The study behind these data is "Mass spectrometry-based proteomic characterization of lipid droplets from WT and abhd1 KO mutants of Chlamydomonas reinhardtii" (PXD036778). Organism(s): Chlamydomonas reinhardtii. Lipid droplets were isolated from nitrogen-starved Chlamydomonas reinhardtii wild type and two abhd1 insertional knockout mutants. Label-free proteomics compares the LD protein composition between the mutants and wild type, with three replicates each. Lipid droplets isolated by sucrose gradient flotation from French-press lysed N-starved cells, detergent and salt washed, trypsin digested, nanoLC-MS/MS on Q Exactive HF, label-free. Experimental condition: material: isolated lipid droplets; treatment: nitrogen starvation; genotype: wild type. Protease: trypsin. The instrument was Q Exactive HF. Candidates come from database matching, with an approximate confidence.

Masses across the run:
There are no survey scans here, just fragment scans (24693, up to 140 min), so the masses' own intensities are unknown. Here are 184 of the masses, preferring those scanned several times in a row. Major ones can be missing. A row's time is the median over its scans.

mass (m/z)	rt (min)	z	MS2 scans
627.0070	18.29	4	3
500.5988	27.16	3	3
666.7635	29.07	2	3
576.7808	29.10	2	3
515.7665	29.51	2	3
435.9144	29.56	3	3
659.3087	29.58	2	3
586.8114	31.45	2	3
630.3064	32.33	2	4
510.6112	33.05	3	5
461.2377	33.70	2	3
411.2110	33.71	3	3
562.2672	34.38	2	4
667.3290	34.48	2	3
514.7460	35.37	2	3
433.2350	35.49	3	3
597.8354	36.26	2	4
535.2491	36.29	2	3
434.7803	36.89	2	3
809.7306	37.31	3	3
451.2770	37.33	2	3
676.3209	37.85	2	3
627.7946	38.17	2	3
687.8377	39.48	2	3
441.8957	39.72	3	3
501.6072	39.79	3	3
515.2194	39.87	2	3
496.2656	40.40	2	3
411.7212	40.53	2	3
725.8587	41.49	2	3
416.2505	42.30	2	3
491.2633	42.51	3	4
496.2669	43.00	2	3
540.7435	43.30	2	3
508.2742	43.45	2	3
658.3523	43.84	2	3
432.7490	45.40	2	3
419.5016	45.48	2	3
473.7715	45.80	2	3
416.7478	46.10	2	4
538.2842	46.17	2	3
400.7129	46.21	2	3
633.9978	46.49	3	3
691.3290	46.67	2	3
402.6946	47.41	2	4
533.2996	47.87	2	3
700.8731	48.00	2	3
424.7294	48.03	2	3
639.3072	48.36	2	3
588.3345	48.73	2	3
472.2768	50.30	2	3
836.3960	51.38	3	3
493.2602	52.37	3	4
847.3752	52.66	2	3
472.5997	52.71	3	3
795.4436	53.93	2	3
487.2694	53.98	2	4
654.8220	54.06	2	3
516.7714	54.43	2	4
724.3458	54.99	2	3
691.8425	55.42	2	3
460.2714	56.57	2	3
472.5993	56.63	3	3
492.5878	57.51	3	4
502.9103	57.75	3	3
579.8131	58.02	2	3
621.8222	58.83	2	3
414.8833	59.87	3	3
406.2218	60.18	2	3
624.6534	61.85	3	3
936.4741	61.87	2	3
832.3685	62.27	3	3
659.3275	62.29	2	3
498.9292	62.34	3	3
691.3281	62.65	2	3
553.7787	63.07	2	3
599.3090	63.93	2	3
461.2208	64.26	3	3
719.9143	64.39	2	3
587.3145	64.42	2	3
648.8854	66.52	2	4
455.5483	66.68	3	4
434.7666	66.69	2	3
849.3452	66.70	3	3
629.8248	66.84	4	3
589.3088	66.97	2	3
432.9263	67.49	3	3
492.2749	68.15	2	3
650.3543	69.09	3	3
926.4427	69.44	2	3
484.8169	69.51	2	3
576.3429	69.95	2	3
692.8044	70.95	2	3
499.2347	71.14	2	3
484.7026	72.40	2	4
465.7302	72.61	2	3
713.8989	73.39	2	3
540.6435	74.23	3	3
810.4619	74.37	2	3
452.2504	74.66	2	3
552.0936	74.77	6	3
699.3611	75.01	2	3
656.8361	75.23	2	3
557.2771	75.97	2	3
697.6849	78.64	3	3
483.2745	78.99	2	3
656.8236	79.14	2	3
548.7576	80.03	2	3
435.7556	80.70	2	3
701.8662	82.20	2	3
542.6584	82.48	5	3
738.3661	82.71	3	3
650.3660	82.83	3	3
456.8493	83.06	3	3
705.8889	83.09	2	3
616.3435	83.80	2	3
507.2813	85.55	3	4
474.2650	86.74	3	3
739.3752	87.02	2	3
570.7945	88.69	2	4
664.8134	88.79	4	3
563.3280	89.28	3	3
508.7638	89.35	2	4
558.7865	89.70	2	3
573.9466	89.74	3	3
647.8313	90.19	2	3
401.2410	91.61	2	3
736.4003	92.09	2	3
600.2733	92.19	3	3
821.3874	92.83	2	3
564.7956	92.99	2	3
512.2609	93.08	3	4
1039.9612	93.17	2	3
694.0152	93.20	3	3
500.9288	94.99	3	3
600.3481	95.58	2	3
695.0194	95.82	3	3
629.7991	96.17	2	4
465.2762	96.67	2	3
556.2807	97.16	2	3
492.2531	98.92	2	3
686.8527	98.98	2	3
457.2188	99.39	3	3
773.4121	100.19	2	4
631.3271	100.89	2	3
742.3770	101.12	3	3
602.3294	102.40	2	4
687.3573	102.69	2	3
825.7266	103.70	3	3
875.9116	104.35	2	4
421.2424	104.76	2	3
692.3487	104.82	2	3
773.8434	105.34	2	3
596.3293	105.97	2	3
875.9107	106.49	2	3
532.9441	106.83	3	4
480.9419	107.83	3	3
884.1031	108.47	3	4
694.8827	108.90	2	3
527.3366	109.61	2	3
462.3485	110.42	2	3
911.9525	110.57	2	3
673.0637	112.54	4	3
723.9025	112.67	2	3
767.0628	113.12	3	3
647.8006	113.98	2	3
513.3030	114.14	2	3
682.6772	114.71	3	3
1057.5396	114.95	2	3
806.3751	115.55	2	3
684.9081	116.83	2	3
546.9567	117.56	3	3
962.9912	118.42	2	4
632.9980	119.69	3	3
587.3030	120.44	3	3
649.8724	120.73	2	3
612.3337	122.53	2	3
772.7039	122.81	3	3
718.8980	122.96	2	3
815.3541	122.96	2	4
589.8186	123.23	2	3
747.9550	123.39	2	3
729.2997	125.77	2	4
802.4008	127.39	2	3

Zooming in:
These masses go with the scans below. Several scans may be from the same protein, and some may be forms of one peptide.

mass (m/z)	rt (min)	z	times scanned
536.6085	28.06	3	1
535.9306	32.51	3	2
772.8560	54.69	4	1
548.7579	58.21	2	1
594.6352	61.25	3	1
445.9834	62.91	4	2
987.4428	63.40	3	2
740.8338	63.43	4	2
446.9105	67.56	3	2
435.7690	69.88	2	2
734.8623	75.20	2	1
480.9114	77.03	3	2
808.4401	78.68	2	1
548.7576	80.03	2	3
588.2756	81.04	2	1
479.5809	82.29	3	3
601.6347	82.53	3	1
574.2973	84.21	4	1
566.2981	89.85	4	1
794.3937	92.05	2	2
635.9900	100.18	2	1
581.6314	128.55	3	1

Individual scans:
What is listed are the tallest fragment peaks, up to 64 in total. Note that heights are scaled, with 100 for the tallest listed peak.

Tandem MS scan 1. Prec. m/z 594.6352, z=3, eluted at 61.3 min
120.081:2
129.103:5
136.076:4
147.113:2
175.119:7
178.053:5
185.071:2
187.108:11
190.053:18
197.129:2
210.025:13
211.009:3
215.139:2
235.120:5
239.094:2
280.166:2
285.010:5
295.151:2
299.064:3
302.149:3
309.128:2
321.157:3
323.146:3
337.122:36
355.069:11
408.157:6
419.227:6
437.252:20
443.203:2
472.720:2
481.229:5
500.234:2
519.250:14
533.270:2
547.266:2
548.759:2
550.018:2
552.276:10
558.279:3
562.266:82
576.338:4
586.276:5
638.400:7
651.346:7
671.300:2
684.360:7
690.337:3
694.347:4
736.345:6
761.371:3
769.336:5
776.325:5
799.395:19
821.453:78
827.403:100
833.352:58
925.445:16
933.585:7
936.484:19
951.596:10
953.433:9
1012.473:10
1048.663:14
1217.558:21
Marked peaks: Imm-F 120.08; Imm-Y 136.08; y1+ 175.12; y2-NH3+ 321.16; y3+ 437.25; b9-NH3++ 472.72; b9++ 481.23; y9-H2O++ 533.27; internal DRQF 547.27; y4+ 552.28; y5+ 651.35; y11++ 684.36; y13-H2O++ 761.37; y7+ 821.45; y15++ 827.40; y8+ 936.48
Peptide call: KGGGDRQFN(deam)GLVDVYR, probability 99%

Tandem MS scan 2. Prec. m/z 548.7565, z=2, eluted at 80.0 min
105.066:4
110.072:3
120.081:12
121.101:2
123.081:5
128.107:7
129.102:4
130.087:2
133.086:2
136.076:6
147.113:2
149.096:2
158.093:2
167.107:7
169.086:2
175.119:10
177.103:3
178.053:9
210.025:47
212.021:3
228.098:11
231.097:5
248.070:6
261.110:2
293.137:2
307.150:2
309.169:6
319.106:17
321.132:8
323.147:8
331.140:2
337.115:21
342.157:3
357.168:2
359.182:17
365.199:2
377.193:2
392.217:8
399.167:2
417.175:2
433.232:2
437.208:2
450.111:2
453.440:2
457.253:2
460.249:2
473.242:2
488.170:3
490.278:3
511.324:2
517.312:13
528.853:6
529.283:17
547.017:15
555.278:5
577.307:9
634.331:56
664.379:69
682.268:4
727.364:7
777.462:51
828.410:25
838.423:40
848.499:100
Marked peaks: Imm-F 120.08; y1-NH3+ 158.09; y1+ 175.12; a2+ 231.10; y2-H2O+ 359.18; y2+ 377.19; y3+ 490.28; y4+ 577.31; y5+ 634.33; y7+ 838.42
Peptide call: EEGFGSLW(ox)R, probability 90%

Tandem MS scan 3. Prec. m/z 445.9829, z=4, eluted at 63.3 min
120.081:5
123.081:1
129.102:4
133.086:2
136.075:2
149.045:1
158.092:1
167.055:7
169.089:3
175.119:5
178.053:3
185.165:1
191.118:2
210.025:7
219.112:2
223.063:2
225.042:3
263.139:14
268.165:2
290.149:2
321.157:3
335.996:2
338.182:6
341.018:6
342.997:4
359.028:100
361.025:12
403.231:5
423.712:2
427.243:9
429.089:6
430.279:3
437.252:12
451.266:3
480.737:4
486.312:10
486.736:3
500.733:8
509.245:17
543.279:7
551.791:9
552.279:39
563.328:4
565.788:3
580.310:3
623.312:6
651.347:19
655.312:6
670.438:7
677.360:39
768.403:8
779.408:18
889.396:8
Relative to scan 1, this peptide measures about 0.98 Da lighter. Shared peaks include scan 1's y1+, y3+, y4+ and y5+. Moved by the same mass, divided by the ion's charge: scan 1's b9++ to 480.74.
Marked peaks: Imm-F 120.08; Imm-Y 136.08; y1-NH3+ 158.09; y1+ 175.12; y2-NH3+ 321.16; y2+ 338.18; b8++ 423.71; y3+ 437.25; b9++ 480.74; b10-NH3++ 500.73; b10++ 509.25; y4+ 552.28; b11++ 565.79; y5+ 651.35
Peptide call: KGGGDRQFNGLVDVYR, probability 99%

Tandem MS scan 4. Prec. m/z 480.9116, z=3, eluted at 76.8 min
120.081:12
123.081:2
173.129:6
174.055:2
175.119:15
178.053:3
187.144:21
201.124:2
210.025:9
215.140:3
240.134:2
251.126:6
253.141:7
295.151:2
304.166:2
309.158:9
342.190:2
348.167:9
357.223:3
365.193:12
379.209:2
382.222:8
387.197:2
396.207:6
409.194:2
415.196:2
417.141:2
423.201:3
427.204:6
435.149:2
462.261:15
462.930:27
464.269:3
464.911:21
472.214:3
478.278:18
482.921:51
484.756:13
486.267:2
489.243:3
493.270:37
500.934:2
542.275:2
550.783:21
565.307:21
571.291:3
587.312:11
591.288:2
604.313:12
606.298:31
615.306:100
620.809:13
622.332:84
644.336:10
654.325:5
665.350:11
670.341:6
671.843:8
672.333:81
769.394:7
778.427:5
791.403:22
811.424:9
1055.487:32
Marked peaks: Imm-F 120.08; a2+ 173.13; y1+ 175.12; b2+ 201.12; internal LW(kyn) 304.17; y2-NH3+ 348.17; b3+ 357.22; y2+ 365.19; internal REE 415.20; internal REEG 472.21; y3+ 478.28; b4+ 486.27; y4+ 565.31; a5+ 587.31; y5-H2O+ 604.31; b5+ 615.31; y10++ 620.81; y5+ 622.33; a6+ 644.34; b6-H2O+ 654.33; y11++ 670.34; b6+ 672.33; y6+ 769.39
Peptide call: TVREEGFGSLW(kyn)R, probability 90%

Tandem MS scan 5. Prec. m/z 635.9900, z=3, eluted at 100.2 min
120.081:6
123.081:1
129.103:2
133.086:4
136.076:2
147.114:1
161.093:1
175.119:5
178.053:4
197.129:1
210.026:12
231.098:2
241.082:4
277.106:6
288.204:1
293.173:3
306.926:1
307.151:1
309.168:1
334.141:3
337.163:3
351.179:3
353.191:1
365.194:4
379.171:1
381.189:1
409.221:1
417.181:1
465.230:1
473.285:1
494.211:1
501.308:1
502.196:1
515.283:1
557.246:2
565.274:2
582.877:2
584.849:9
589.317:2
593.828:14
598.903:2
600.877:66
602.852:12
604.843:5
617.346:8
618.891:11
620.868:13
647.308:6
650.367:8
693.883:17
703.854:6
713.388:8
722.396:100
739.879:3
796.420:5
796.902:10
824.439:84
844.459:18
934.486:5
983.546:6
Marked peaks: Imm-F 120.08; y1+ 175.12; a2+ 231.10; b2-H2O+ 241.08; y2+ 288.20; internal EGF 334.14; y4+ 501.31; b5-H2O+ 502.20; y10++ 593.83; y11++ 650.37; y12++ 693.88; y13-H2O++ 713.39; y13++ 722.40; y15++ 824.44; y8+ 844.46; y9-NH3+ 983.55
Peptide call: EEGFGSLWRGNTANVIR, probability 99%

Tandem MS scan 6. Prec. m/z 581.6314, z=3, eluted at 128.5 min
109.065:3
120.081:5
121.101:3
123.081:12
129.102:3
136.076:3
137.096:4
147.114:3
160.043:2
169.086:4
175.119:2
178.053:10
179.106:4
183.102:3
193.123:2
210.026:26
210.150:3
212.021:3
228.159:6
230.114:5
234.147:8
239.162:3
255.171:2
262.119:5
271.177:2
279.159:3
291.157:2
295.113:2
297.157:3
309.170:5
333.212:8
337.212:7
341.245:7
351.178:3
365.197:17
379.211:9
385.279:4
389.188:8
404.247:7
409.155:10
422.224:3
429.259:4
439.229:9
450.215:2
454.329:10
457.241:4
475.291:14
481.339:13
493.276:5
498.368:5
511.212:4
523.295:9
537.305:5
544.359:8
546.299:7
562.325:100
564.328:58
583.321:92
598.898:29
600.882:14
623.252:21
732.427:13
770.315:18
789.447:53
Marked peaks: Imm-F 120.08; y1-H2O+ 129.10; y1+ 147.11; internal SAA 230.11; y2+ 234.15; b2+ 262.12; y3+ 333.21; y4+ 404.25; b3+ 409.16; y10-NH3++ 422.22; y5+ 475.29; y6+ 562.33; b5+ 623.25; y8+ 732.43; b6+ 770.32; y9+ 789.45
Peptide call: NFM(ox)VDFLAGGLSAAVSK, probability 99%

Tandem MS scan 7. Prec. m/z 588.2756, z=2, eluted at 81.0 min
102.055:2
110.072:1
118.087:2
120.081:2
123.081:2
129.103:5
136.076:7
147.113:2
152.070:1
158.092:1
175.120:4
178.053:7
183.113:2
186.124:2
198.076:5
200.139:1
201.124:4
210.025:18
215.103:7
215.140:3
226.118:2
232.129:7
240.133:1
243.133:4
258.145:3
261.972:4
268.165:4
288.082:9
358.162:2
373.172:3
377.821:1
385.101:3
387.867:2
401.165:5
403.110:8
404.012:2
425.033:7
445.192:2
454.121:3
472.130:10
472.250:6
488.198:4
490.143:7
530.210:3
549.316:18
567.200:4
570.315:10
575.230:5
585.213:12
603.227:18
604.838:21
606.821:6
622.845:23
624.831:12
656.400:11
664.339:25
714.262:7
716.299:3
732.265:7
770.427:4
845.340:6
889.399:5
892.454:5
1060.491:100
Marked peaks: Imm-E 102.06; y1+ 118.09; b2-H2O+ 183.11; b2+ 201.12; y2-NH3+ 215.10; y2+ 232.13; b5+ 488.20; a6+ 575.23; b6-H2O+ 585.21; b6+ 603.23; b7+ 716.30; b8+ 845.34
Peptide call: ISDN(deam)GDIEVNV, probability 85%

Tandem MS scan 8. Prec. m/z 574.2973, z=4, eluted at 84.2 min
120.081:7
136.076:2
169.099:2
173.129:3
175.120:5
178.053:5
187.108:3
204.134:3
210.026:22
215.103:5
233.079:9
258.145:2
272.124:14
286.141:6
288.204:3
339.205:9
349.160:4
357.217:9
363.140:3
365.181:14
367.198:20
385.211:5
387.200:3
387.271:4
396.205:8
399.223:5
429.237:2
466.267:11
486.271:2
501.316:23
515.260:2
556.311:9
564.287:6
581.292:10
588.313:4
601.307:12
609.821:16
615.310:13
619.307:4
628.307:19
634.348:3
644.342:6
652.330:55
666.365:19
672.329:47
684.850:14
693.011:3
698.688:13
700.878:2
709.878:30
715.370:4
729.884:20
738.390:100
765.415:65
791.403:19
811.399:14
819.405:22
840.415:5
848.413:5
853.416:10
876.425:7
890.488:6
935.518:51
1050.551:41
Compared with scan 5, the neutral mass is about 388.21 Da heavier. Shared peaks include scan 5's y1+, y2+ and y4+.
Marked peaks: Imm-F 120.08; a2+ 173.13; y1+ 175.12; internal GSL 258.15; y2+ 288.20; y3+ 387.27; b4+ 486.27; y4+ 501.32; y10-NH3++ 601.31; y10++ 609.82; b5+ 615.31; a6+ 644.34; y11++ 666.37; b6+ 672.33; y18+++ 698.69; y12-H2O++ 700.88; y12++ 709.88; y13-NH3++ 729.88; y13++ 738.39; a7+ 791.40; b14++ 811.40; b7+ 819.41; b8+ 876.43
Peptide call: TVREEGFGSLW(diox)RGNTANVIR, probability 85%

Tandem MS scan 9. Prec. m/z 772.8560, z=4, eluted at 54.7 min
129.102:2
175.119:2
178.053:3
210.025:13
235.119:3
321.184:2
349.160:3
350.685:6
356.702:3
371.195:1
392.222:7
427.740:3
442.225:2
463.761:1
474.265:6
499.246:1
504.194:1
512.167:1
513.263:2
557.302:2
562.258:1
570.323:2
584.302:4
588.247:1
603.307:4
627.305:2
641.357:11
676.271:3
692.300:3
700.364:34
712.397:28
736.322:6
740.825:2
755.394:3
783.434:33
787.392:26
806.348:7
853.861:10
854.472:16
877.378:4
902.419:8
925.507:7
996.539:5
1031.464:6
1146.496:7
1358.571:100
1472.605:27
Marked peaks: y1+ 175.12; internal PH 235.12; b7++ 321.18; internal PHN 349.16; y6++ 350.69; b8++ 356.70; b9++ 392.22; b10++ 427.74; internal PTTAA 442.23; y4+ 474.27; internal PTTAAA 513.26; b6+ 570.32; y5+ 603.31; b7+ 641.36; internal PHNPDD 676.27; y6+ 700.36; b8+ 712.40; b9+ 783.43; y7+ 787.39; y15++ 853.86; b10+ 854.47; y8+ 902.42; b11+ 925.51; b12+ 996.54; y9+ 1031.46; y10+ 1146.50; y12+ 1358.57; y13+ 1472.61
Peptide call: KAPTTAAAAAAAEEQPHNPDDEDSPEALDR, probability 99%

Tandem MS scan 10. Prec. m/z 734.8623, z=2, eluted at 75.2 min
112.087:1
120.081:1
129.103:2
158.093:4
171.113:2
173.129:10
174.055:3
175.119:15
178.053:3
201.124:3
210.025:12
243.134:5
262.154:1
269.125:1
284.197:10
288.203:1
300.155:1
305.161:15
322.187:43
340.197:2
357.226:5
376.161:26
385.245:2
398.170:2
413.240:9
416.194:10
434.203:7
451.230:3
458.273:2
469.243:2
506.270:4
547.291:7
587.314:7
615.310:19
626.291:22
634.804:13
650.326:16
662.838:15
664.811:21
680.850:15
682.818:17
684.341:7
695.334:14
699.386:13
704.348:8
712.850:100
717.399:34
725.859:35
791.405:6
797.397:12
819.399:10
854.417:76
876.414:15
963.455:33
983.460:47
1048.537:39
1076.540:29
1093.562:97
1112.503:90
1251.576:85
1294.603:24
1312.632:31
Compared with scan 8, this peptide measures about 825.45 Da lighter. Recurring here: that scan's b5+, b7+, b8+ and y1+.
Marked peaks: Imm-R-NH3 112.09; Imm-F 120.08; y1-NH3+ 158.09; a2+ 173.13; y1+ 175.12; b2+ 201.12; b3-NH3+ 340.20; b3+ 357.23; y2-NH3+ 376.16; b4-NH3+ 469.24; y3+ 506.27; a5+ 587.31; b5+ 615.31; y10-NH3++ 626.29; y10++ 634.80; y5+ 650.33; y11++ 684.34; precursor-H2O++ 725.86; a7+ 791.41; y6+ 797.40; b7+ 819.40; y7+ 854.42; b8+ 876.41; b9+ 963.46; y8+ 983.46; a10+ 1048.54; b10+ 1076.54; y9+ 1112.50; y10-NH3+ 1251.58; b11+ 1294.60
Peptide call: TVREEGFGSLW(diox)R, probability 90%

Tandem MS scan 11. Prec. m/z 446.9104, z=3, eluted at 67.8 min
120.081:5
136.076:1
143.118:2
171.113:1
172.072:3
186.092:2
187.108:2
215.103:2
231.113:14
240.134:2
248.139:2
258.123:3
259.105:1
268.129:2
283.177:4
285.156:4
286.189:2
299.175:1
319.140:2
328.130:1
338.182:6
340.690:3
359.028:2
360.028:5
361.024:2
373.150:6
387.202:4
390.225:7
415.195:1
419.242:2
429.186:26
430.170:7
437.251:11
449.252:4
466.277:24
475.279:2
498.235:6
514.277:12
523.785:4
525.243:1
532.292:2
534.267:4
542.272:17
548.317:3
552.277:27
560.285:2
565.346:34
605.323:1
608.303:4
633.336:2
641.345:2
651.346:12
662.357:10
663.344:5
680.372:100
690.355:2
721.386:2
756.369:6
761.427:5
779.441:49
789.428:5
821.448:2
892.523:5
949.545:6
Marked peaks: Imm-F 120.08; Imm-Y 136.08; internal GL-CO 143.12; internal GL 171.11; internal NG 172.07; internal VD-CO 187.11; internal VD 215.10; a2+ 248.14; b2-H2O+ 258.12; b2-NH3+ 259.11; y4++ 283.18; internal NGL 285.16; y2-NH3+ 286.19; internal FNG 319.14; y5++ 340.69; b3-NH3+ 373.15; y6++ 390.23; internal VYR 419.24; b4-H2O+ 429.19; b4-NH3+ 430.17; y3-NH3+ 449.25; y3+ 466.28; y8++ 475.28; y9-NH3++ 523.79; a5+ 532.29; internal DVYR 534.27; b5-H2O+ 542.27; y4-NH3+ 548.32; b5+ 560.29; y4+ 565.35; b6-H2O+ 641.35; y5-H2O+ 662.36; y5-NH3+ 663.34; y5+ 680.37; b7-H2O+ 756.37; y6-H2O+ 761.43; y6+ 779.44; y7+ 892.52; y8+ 949.55
Peptide call: QFNGLVDVYRK, probability 99%

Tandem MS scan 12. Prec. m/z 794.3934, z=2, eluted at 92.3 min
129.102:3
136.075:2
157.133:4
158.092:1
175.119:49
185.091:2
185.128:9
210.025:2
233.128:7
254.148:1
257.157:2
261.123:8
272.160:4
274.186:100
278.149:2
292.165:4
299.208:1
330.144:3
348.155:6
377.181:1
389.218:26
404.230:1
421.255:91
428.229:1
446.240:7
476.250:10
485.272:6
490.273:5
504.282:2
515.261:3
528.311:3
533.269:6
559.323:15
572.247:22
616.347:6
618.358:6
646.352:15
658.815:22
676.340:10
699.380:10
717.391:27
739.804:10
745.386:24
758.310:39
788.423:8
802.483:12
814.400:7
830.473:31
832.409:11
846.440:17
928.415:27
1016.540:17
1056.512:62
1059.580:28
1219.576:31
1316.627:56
Marked peaks: Imm-Y 136.08; a2+ 157.13; y1-NH3+ 158.09; y1+ 175.12; internal SP 185.09; b2+ 185.13; internal PY-CO 233.13; b3-H2O+ 254.15; y2-NH3+ 257.16; internal PY 261.12; b3+ 272.16; y2+ 274.19; internal YK 292.17; internal KGI 299.21; internal SPY-H2O 330.14; internal SPY 348.16; internal PYK 389.22; y3-NH3+ 404.23; y3+ 421.26; internal PYKG 446.24; internal SPYK 476.25; internal PYKGI 559.32; y4+ 572.25; internal PYKGIG 616.35; y11++ 658.82; b7-H2O+ 699.38; b7+ 717.39; y6+ 758.31; a8+ 802.48; b8+ 830.47; y8+ 928.42; b10+ 1016.54; y9+ 1056.51; y10+ 1219.58; y11+ 1316.63
Peptide call: LASPYKGIGEC(triox)FVR, probability 90%

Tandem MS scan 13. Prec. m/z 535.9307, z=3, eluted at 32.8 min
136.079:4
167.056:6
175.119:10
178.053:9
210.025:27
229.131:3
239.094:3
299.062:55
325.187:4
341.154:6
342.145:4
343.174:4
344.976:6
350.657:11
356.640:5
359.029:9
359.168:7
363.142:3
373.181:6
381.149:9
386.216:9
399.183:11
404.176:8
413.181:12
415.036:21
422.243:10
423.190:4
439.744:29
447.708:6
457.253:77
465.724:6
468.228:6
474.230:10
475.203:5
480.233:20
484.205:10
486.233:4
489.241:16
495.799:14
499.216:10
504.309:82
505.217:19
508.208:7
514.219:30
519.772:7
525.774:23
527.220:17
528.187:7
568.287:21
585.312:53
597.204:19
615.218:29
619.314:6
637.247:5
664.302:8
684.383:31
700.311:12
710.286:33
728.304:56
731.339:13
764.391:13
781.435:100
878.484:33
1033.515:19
Marked peaks: y4++ 229.13; internal PVQ 325.19; y3-NH3+ 343.17; b3-H2O+ 363.14; b3+ 381.15; b7-H2O++ 404.18; b7++ 413.18; internal PPVQ 422.24; y8++ 439.74; y4+ 457.25; b4+ 528.19; y5-NH3+ 568.29; y5+ 585.31; b5-H2O+ 597.20; b5+ 615.22; b6-CH4SO+ 664.30; y6+ 684.38; a6+ 700.31; b6-H2O+ 710.29; b6+ 728.30; y7+ 781.44; y8+ 878.48
Peptide call: NEHM(ox)SLPPVQPNRA, probability 99%

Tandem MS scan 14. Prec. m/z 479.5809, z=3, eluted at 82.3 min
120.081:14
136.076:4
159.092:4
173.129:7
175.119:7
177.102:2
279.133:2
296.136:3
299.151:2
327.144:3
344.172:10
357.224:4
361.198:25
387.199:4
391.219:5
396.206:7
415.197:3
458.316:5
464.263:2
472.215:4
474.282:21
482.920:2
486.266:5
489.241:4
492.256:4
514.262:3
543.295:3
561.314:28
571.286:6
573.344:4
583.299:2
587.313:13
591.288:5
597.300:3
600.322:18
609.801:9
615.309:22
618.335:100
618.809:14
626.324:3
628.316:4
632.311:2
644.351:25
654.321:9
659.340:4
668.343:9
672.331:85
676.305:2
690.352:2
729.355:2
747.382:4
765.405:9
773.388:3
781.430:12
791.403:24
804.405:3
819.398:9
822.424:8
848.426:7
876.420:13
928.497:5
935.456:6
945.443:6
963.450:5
Against scan 4, the neutral mass is about 3.99 Da lighter. The peaks in common include that scan's b3+, b4+, b5+, b6+ and y1+. Moved by the same mass: scan 4's y2+ to 361.20, y3+ to 474.28, y4+ to 561.31, y5+ to 618.34, y6+ to 765.41.
Marked peaks: Imm-F 120.08; Imm-W 159.09; a2+ 173.13; y1+ 175.12; b5-H2O++ 299.15; y2-NH3+ 344.17; b3+ 357.22; y2+ 361.20; internal SLW 387.20; internal REEG 472.22; y3+ 474.28; b4+ 486.27; internal VREE 514.26; y4+ 561.31; a5+ 587.31; b5-H2O+ 597.30; y5-H2O+ 600.32; y10-H2O++ 609.80; b5+ 615.31; y5+ 618.34; y10++ 618.81; b6-H2O+ 654.32; y11-H2O++ 659.34; y11++ 668.34; b6+ 672.33; y6+ 765.41; a7+ 791.40; b7+ 819.40; y7+ 822.42; a8+ 848.43; b8+ 876.42; a9+ 935.46; b9-H2O+ 945.44; b9+ 963.45
Peptide call: TVREEGFGSLWR, probability 99%

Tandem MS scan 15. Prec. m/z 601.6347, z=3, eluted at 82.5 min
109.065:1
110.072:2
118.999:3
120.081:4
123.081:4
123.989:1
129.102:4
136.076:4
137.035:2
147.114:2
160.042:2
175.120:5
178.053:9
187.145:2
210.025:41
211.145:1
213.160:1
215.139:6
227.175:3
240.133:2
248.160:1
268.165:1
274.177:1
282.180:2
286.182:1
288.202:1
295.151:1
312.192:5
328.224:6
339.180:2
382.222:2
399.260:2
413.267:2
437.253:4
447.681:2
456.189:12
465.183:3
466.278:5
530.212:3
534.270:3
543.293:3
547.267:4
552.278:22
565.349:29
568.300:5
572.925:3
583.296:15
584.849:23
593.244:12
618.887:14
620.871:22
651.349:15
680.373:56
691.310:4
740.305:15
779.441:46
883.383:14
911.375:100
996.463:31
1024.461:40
Compared with scan 11, the neutral mass is about 464.17 Da heavier. Recurring here: scan 11's y3+, y4+, y5+ and y6+. Shifted by that mass: scan 11's b5+ to 1024.46 (b10+ here).
Marked peaks: Imm-F 120.08; y1-H2O+ 129.10; Imm-Y 136.08; y1+ 147.11; internal LV 213.16; b9-NH3++ 447.68; b9++ 456.19; b5+ 465.18; y3+ 466.28; internal DVYR 534.27; y4+ 565.35; b6+ 593.24; y5+ 680.37; b7+ 740.31; y6+ 779.44; a9+ 883.38; b9+ 911.38; a10+ 996.46; b10+ 1024.46
Peptide call: GGGDRQFNGLVDVYRK with a sodium ion in place of a proton (+21.982 Da); the site is not settled, probability 90%

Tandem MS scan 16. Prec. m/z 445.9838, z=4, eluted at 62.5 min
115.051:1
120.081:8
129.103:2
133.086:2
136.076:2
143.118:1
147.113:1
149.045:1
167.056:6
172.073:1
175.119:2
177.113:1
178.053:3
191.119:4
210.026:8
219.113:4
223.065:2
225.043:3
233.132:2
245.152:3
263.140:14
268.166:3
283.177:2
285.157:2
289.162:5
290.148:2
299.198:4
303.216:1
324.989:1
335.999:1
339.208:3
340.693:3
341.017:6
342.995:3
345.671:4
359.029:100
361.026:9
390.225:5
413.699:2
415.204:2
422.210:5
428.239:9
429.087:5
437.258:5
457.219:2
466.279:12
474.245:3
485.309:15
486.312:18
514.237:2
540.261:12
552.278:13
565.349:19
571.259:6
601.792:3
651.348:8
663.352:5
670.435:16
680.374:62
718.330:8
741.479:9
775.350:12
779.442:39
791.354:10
Compared with scan 15, this peptide measures about 21.98 Da lighter. Recurring here: scan 15's y1+, y3+, y4+, y5+ and y6+. Shifted by that mass: scan 15's b6+ to 571.26, b7+ to 718.33.
Marked peaks: b2+ 115.05; Imm-F 120.08; y1-H2O+ 129.10; Imm-Y 136.08; y1+ 147.11; b3+ 172.07; y4++ 283.18; internal NGL 285.16; y2+ 303.22; y5++ 340.69; y6++ 390.23; internal GDRQ 457.22; y3+ 466.28; y4+ 565.35; b6+ 571.26; y5-NH3+ 663.35; y5+ 680.37; b7+ 718.33; y6+ 779.44
Peptide call: GGGDRQFNGLVDVYRK, probability 99%

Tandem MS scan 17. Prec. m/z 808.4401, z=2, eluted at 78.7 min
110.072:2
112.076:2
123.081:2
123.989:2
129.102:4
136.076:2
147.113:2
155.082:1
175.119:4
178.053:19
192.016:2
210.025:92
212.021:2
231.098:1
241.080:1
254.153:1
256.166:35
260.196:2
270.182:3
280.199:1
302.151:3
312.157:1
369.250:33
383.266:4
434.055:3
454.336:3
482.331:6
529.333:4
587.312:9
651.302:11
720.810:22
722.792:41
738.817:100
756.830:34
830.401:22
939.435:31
Marked peaks: y1-H2O+ 129.10; y1+ 147.11; b2+ 256.17; y2+ 260.20; b3+ 369.25; a4+ 454.34; b4+ 482.33; y5+ 651.30
Peptide call: (fo)-VKLLIQNQDEM(ox)IK, probability 65%; or VK(fo)LLIQNQDEM(ox)IK, probability 20%
The peaks do not settle the modification site.

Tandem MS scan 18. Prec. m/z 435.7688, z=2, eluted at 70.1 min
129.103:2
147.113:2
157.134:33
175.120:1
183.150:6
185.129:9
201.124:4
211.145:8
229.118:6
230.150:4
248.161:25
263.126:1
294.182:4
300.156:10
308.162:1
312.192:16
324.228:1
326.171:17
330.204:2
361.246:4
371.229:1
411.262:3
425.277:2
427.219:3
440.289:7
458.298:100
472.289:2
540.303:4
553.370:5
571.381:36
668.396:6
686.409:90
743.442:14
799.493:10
Marked peaks: y1-H2O+ 129.10; y1+ 147.11; a2+ 157.13; internal LP-CO 183.15; b2+ 185.13; internal LD-CO 201.12; internal LP 211.15; internal LD 229.12; y2-H2O+ 230.15; y2+ 248.16; internal PIT-H2O 294.18; b3+ 300.16; internal PIT 312.19; internal LPI 324.23; internal DLP 326.17; y3+ 361.25; internal LPIT 425.28; y4-H2O+ 440.29; y4+ 458.30; y5-H2O+ 553.37; y5+ 571.38; y6-H2O+ 668.40; y6+ 686.41; y7+ 799.49
Peptide call: ALDLPITK, probability 98%

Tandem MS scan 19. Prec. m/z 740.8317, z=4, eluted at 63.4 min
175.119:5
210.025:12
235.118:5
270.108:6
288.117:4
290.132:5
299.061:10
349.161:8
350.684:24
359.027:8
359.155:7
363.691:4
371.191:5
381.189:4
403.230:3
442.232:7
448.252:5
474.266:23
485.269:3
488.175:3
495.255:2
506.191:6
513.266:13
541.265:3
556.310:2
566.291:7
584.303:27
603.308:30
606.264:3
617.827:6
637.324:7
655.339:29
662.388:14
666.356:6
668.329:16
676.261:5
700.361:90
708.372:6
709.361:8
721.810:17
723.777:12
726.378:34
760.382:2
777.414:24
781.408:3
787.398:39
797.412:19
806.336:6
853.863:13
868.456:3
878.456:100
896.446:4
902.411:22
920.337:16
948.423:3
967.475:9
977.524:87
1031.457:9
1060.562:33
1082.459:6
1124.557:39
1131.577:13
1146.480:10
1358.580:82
Against scan 9, this peptide measures about 128.10 Da lighter. The peaks in common include scan 9's y6+, y6++, y7+, y8+, y9+, y10+, y12+ and y15++. Shifted by that mass: scan 9's b6+ to 442.23 (b5+ here), b7+ to 513.27 (b6+ here), b8+ to 584.30 (b7+ here), b9+ to 655.34 (b8+ here), b10+ to 726.38 (b9+ here).
Marked peaks: y1+ 175.12; internal PH 235.12; internal PHN 349.16; y6++ 350.68; b4+ 371.19; y3+ 403.23; b5+ 442.23; y4+ 474.27; a6+ 485.27; b6-H2O+ 495.26; b6+ 513.27; a7+ 556.31; b7-H2O+ 566.29; b7+ 584.30; y5+ 603.31; b8-H2O+ 637.32; b8+ 655.34; y6+ 700.36; b9-H2O+ 708.37; b9+ 726.38; y7+ 787.40; b10+ 797.41; y15++ 853.86; b11+ 868.46; y8+ 902.41; y9+ 1031.46; y19++ 1082.46; y10+ 1146.48; y12+ 1358.58
Peptide call: APTTAAAAAAAEEQPHNPDDEDSPEALDR, probability 99%

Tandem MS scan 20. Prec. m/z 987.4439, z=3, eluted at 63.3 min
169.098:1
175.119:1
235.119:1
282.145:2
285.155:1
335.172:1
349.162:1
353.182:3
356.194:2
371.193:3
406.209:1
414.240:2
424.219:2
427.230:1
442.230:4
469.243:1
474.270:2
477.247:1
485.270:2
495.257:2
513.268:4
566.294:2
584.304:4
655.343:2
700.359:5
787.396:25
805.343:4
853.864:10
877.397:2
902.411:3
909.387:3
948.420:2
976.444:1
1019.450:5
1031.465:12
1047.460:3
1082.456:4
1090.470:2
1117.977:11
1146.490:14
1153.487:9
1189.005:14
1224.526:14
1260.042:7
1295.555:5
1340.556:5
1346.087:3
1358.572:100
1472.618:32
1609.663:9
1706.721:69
The same neutral mass as scan 19, at another charge and at about the same time. Shared peaks include that scan's y6+, y7+, y8+, y9+, y10+, y12+, y15++ and y19++.
Marked peaks: b2+ 169.10; y1+ 175.12; internal PH 235.12; internal AAAA 285.16; internal PHN 349.16; b4-H2O+ 353.18; b4+ 371.19; b5-H2O+ 424.22; b5+ 442.23; y4+ 474.27; a6+ 485.27; b6-H2O+ 495.26; b6+ 513.27; b7-H2O+ 566.29; b7+ 584.30; b8+ 655.34; y6+ 700.36; y7+ 787.40; y14++ 805.34; y15++ 853.86; y8+ 902.41; y16-NH3++ 909.39; y9+ 1031.47; y19++ 1082.46; y20++ 1117.98; y10+ 1146.49; y21++ 1153.49; y22++ 1189.01; y23++ 1224.53; y24++ 1260.04; y25++ 1295.56; y12-H2O+ 1340.56; y26++ 1346.09; y12+ 1358.57; y13+ 1472.62; y14+ 1609.66; y15+ 1706.72
Peptide call: APTTAAAAAAAEEQPHNPDDEDSPEALDR, probability 99%

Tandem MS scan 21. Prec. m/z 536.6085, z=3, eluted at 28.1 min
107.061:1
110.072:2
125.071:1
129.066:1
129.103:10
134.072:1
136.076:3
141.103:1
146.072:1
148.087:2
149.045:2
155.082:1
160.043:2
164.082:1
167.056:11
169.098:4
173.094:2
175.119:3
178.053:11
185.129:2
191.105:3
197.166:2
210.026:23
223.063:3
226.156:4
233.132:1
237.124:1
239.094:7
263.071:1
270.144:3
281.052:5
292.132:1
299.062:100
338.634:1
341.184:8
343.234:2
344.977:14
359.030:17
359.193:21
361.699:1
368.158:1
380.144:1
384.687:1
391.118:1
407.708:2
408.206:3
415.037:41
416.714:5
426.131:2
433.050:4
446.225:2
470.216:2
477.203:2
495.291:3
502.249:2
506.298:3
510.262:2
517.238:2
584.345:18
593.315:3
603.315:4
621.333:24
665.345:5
Marked peaks: Imm-Y 136.08; y2-H2O+ 173.09; y2+ 191.11; y4-H2O+ 341.18; b3+ 343.23; y4+ 359.19; b6++ 384.69; b4+ 506.30; y6+ 584.35; b5-H2O+ 603.32; b5+ 621.33; b11-NH3++ 665.35
Peptide call: KITYDM(ox)QQPKPATA, probability 99%

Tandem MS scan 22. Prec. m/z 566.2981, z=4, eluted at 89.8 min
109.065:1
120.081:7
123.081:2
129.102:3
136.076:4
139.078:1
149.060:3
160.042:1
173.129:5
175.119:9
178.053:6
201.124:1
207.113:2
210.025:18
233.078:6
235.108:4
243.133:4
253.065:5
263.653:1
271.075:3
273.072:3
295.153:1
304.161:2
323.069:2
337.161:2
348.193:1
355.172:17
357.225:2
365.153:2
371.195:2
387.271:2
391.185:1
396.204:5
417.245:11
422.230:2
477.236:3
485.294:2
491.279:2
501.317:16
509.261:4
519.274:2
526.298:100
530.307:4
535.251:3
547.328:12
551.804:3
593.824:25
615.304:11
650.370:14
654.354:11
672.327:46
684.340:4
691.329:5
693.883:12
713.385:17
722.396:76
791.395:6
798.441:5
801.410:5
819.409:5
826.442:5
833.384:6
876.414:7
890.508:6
Relative to scan 8, the neutral mass is about 32.00 Da lighter. Recurring here: scan 8's b5+, b6+, b7+, b8+, y1+, y3+ and y4+. Shifted by that mass, divided by the ion's charge: that scan's y10++ to 593.82, y11++ to 650.37, y12++ to 693.88, y13++ to 722.40.
Marked peaks: Imm-F 120.08; a2+ 173.13; y1+ 175.12; b2+ 201.12; b3+ 357.23; y3+ 387.27; y4+ 501.32; y10++ 593.82; b5+ 615.30; y11++ 650.37; b6+ 672.33; y12++ 693.88; y13-H2O++ 713.39; y13++ 722.40; b7+ 819.41; y8-H2O+ 826.44; b8+ 876.41
Peptide call: TVREEGFGSLWRGNTANVIR, probability 99%

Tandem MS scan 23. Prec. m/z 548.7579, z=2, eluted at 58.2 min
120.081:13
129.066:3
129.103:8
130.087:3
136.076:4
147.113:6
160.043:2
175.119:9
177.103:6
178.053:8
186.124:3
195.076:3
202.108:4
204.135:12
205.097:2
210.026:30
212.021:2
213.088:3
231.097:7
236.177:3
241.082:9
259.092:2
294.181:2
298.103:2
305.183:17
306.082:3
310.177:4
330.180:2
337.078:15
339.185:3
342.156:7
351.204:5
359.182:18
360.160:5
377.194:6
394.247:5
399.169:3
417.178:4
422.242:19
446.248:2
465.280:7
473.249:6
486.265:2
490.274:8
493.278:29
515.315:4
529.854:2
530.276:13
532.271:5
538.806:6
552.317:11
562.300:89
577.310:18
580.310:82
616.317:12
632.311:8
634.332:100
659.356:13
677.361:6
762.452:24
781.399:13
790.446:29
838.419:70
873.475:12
Same precursor as scan 2, but 22 min earlier. The peaks in common include scan 2's y1+, y2+, y3+, y4+, y5+ and y7+.
Marked peaks: Imm-F 120.08; y1+ 175.12; a2+ 231.10; b2-H2O+ 241.08; b2+ 259.09; b3-H2O+ 298.10; y2-H2O+ 359.18; y2+ 377.19; y3-NH3+ 473.25; y3+ 490.27; y4+ 577.31; y5-H2O+ 616.32; y5+ 634.33; y6+ 781.40; y7+ 838.42
Peptide call: EEGFGSLW(ox)R, probability 90%

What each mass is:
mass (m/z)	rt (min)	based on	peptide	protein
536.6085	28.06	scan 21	KITYDM(ox)QQPKPATA	Mitochondrial pyruvate carrier (A0A2K3DA07)
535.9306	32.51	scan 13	NEHM(ox)SLPPVQPNRA	Urea active transporter (A0A2K3CP57)
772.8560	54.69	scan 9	KAPTTAAAAAAAEEQPHNPDDEDSPEALDR	Urea active transporter (A0A2K3CP57)
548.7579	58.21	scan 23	EEGFGSLW(ox)R	ABT
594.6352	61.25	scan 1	KGGGDRQFN(deam)GLVDVYR	ABT
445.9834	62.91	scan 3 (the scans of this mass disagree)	KGGGDRQFNGLVDVYR	ABT
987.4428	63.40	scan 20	APTTAAAAAAAEEQPHNPDDEDSPEALDR	Urea active transporter (A0A2K3CP57)
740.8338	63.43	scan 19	APTTAAAAAAAEEQPHNPDDEDSPEALDR	Urea active transporter (A0A2K3CP57)
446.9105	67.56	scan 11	QFNGLVDVYRK	ABT
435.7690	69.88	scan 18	ALDLPITK	Urea active transporter (A0A2K3CP57)
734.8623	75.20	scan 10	TVREEGFGSLW(diox)R	ABT
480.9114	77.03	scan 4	TVREEGFGSLW(kyn)R	ABT
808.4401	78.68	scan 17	(fo)-VKLLIQNQDEM(ox)IK (site uncertain)	ABT
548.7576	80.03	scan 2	EEGFGSLW(ox)R	ABT
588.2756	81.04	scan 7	ISDN(deam)GDIEVNV	Uncharacterized protein (A8I9I9)
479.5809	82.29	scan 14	TVREEGFGSLWR	ABT
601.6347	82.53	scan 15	GGGDRQFNGLVDVYRK + a sodium ion in place of a proton (+21.982 Da) (site open)	ABT
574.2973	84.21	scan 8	TVREEGFGSLW(diox)RGNTANVIR	ABT
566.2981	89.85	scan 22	TVREEGFGSLWRGNTANVIR	ABT
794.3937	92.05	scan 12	LASPYKGIGEC(triox)FVR	ABT
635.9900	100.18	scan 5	EEGFGSLWRGNTANVIR	ABT
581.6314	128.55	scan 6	NFM(ox)VDFLAGGLSAAVSK	ABT

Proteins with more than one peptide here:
- Scans 1, 2, 3, 4, 5, 6, 8, 10, 11, 12, 14, 15, 16, 17, 22 and 23: 10 peptides of ADP,ATP carrier protein (ABT, P27080). These scans cover residues 7-23, 32-44, 48-81 and 149-165 of its 308 residues.
- Scans 9, 13, 18, 19 and 20: 4 peptides of Urea active transporter (CHLRE_17g703800v5, A0A2K3CP57). These scans cover residues 336-343, 541-570 and 657-670 of its 670 residues.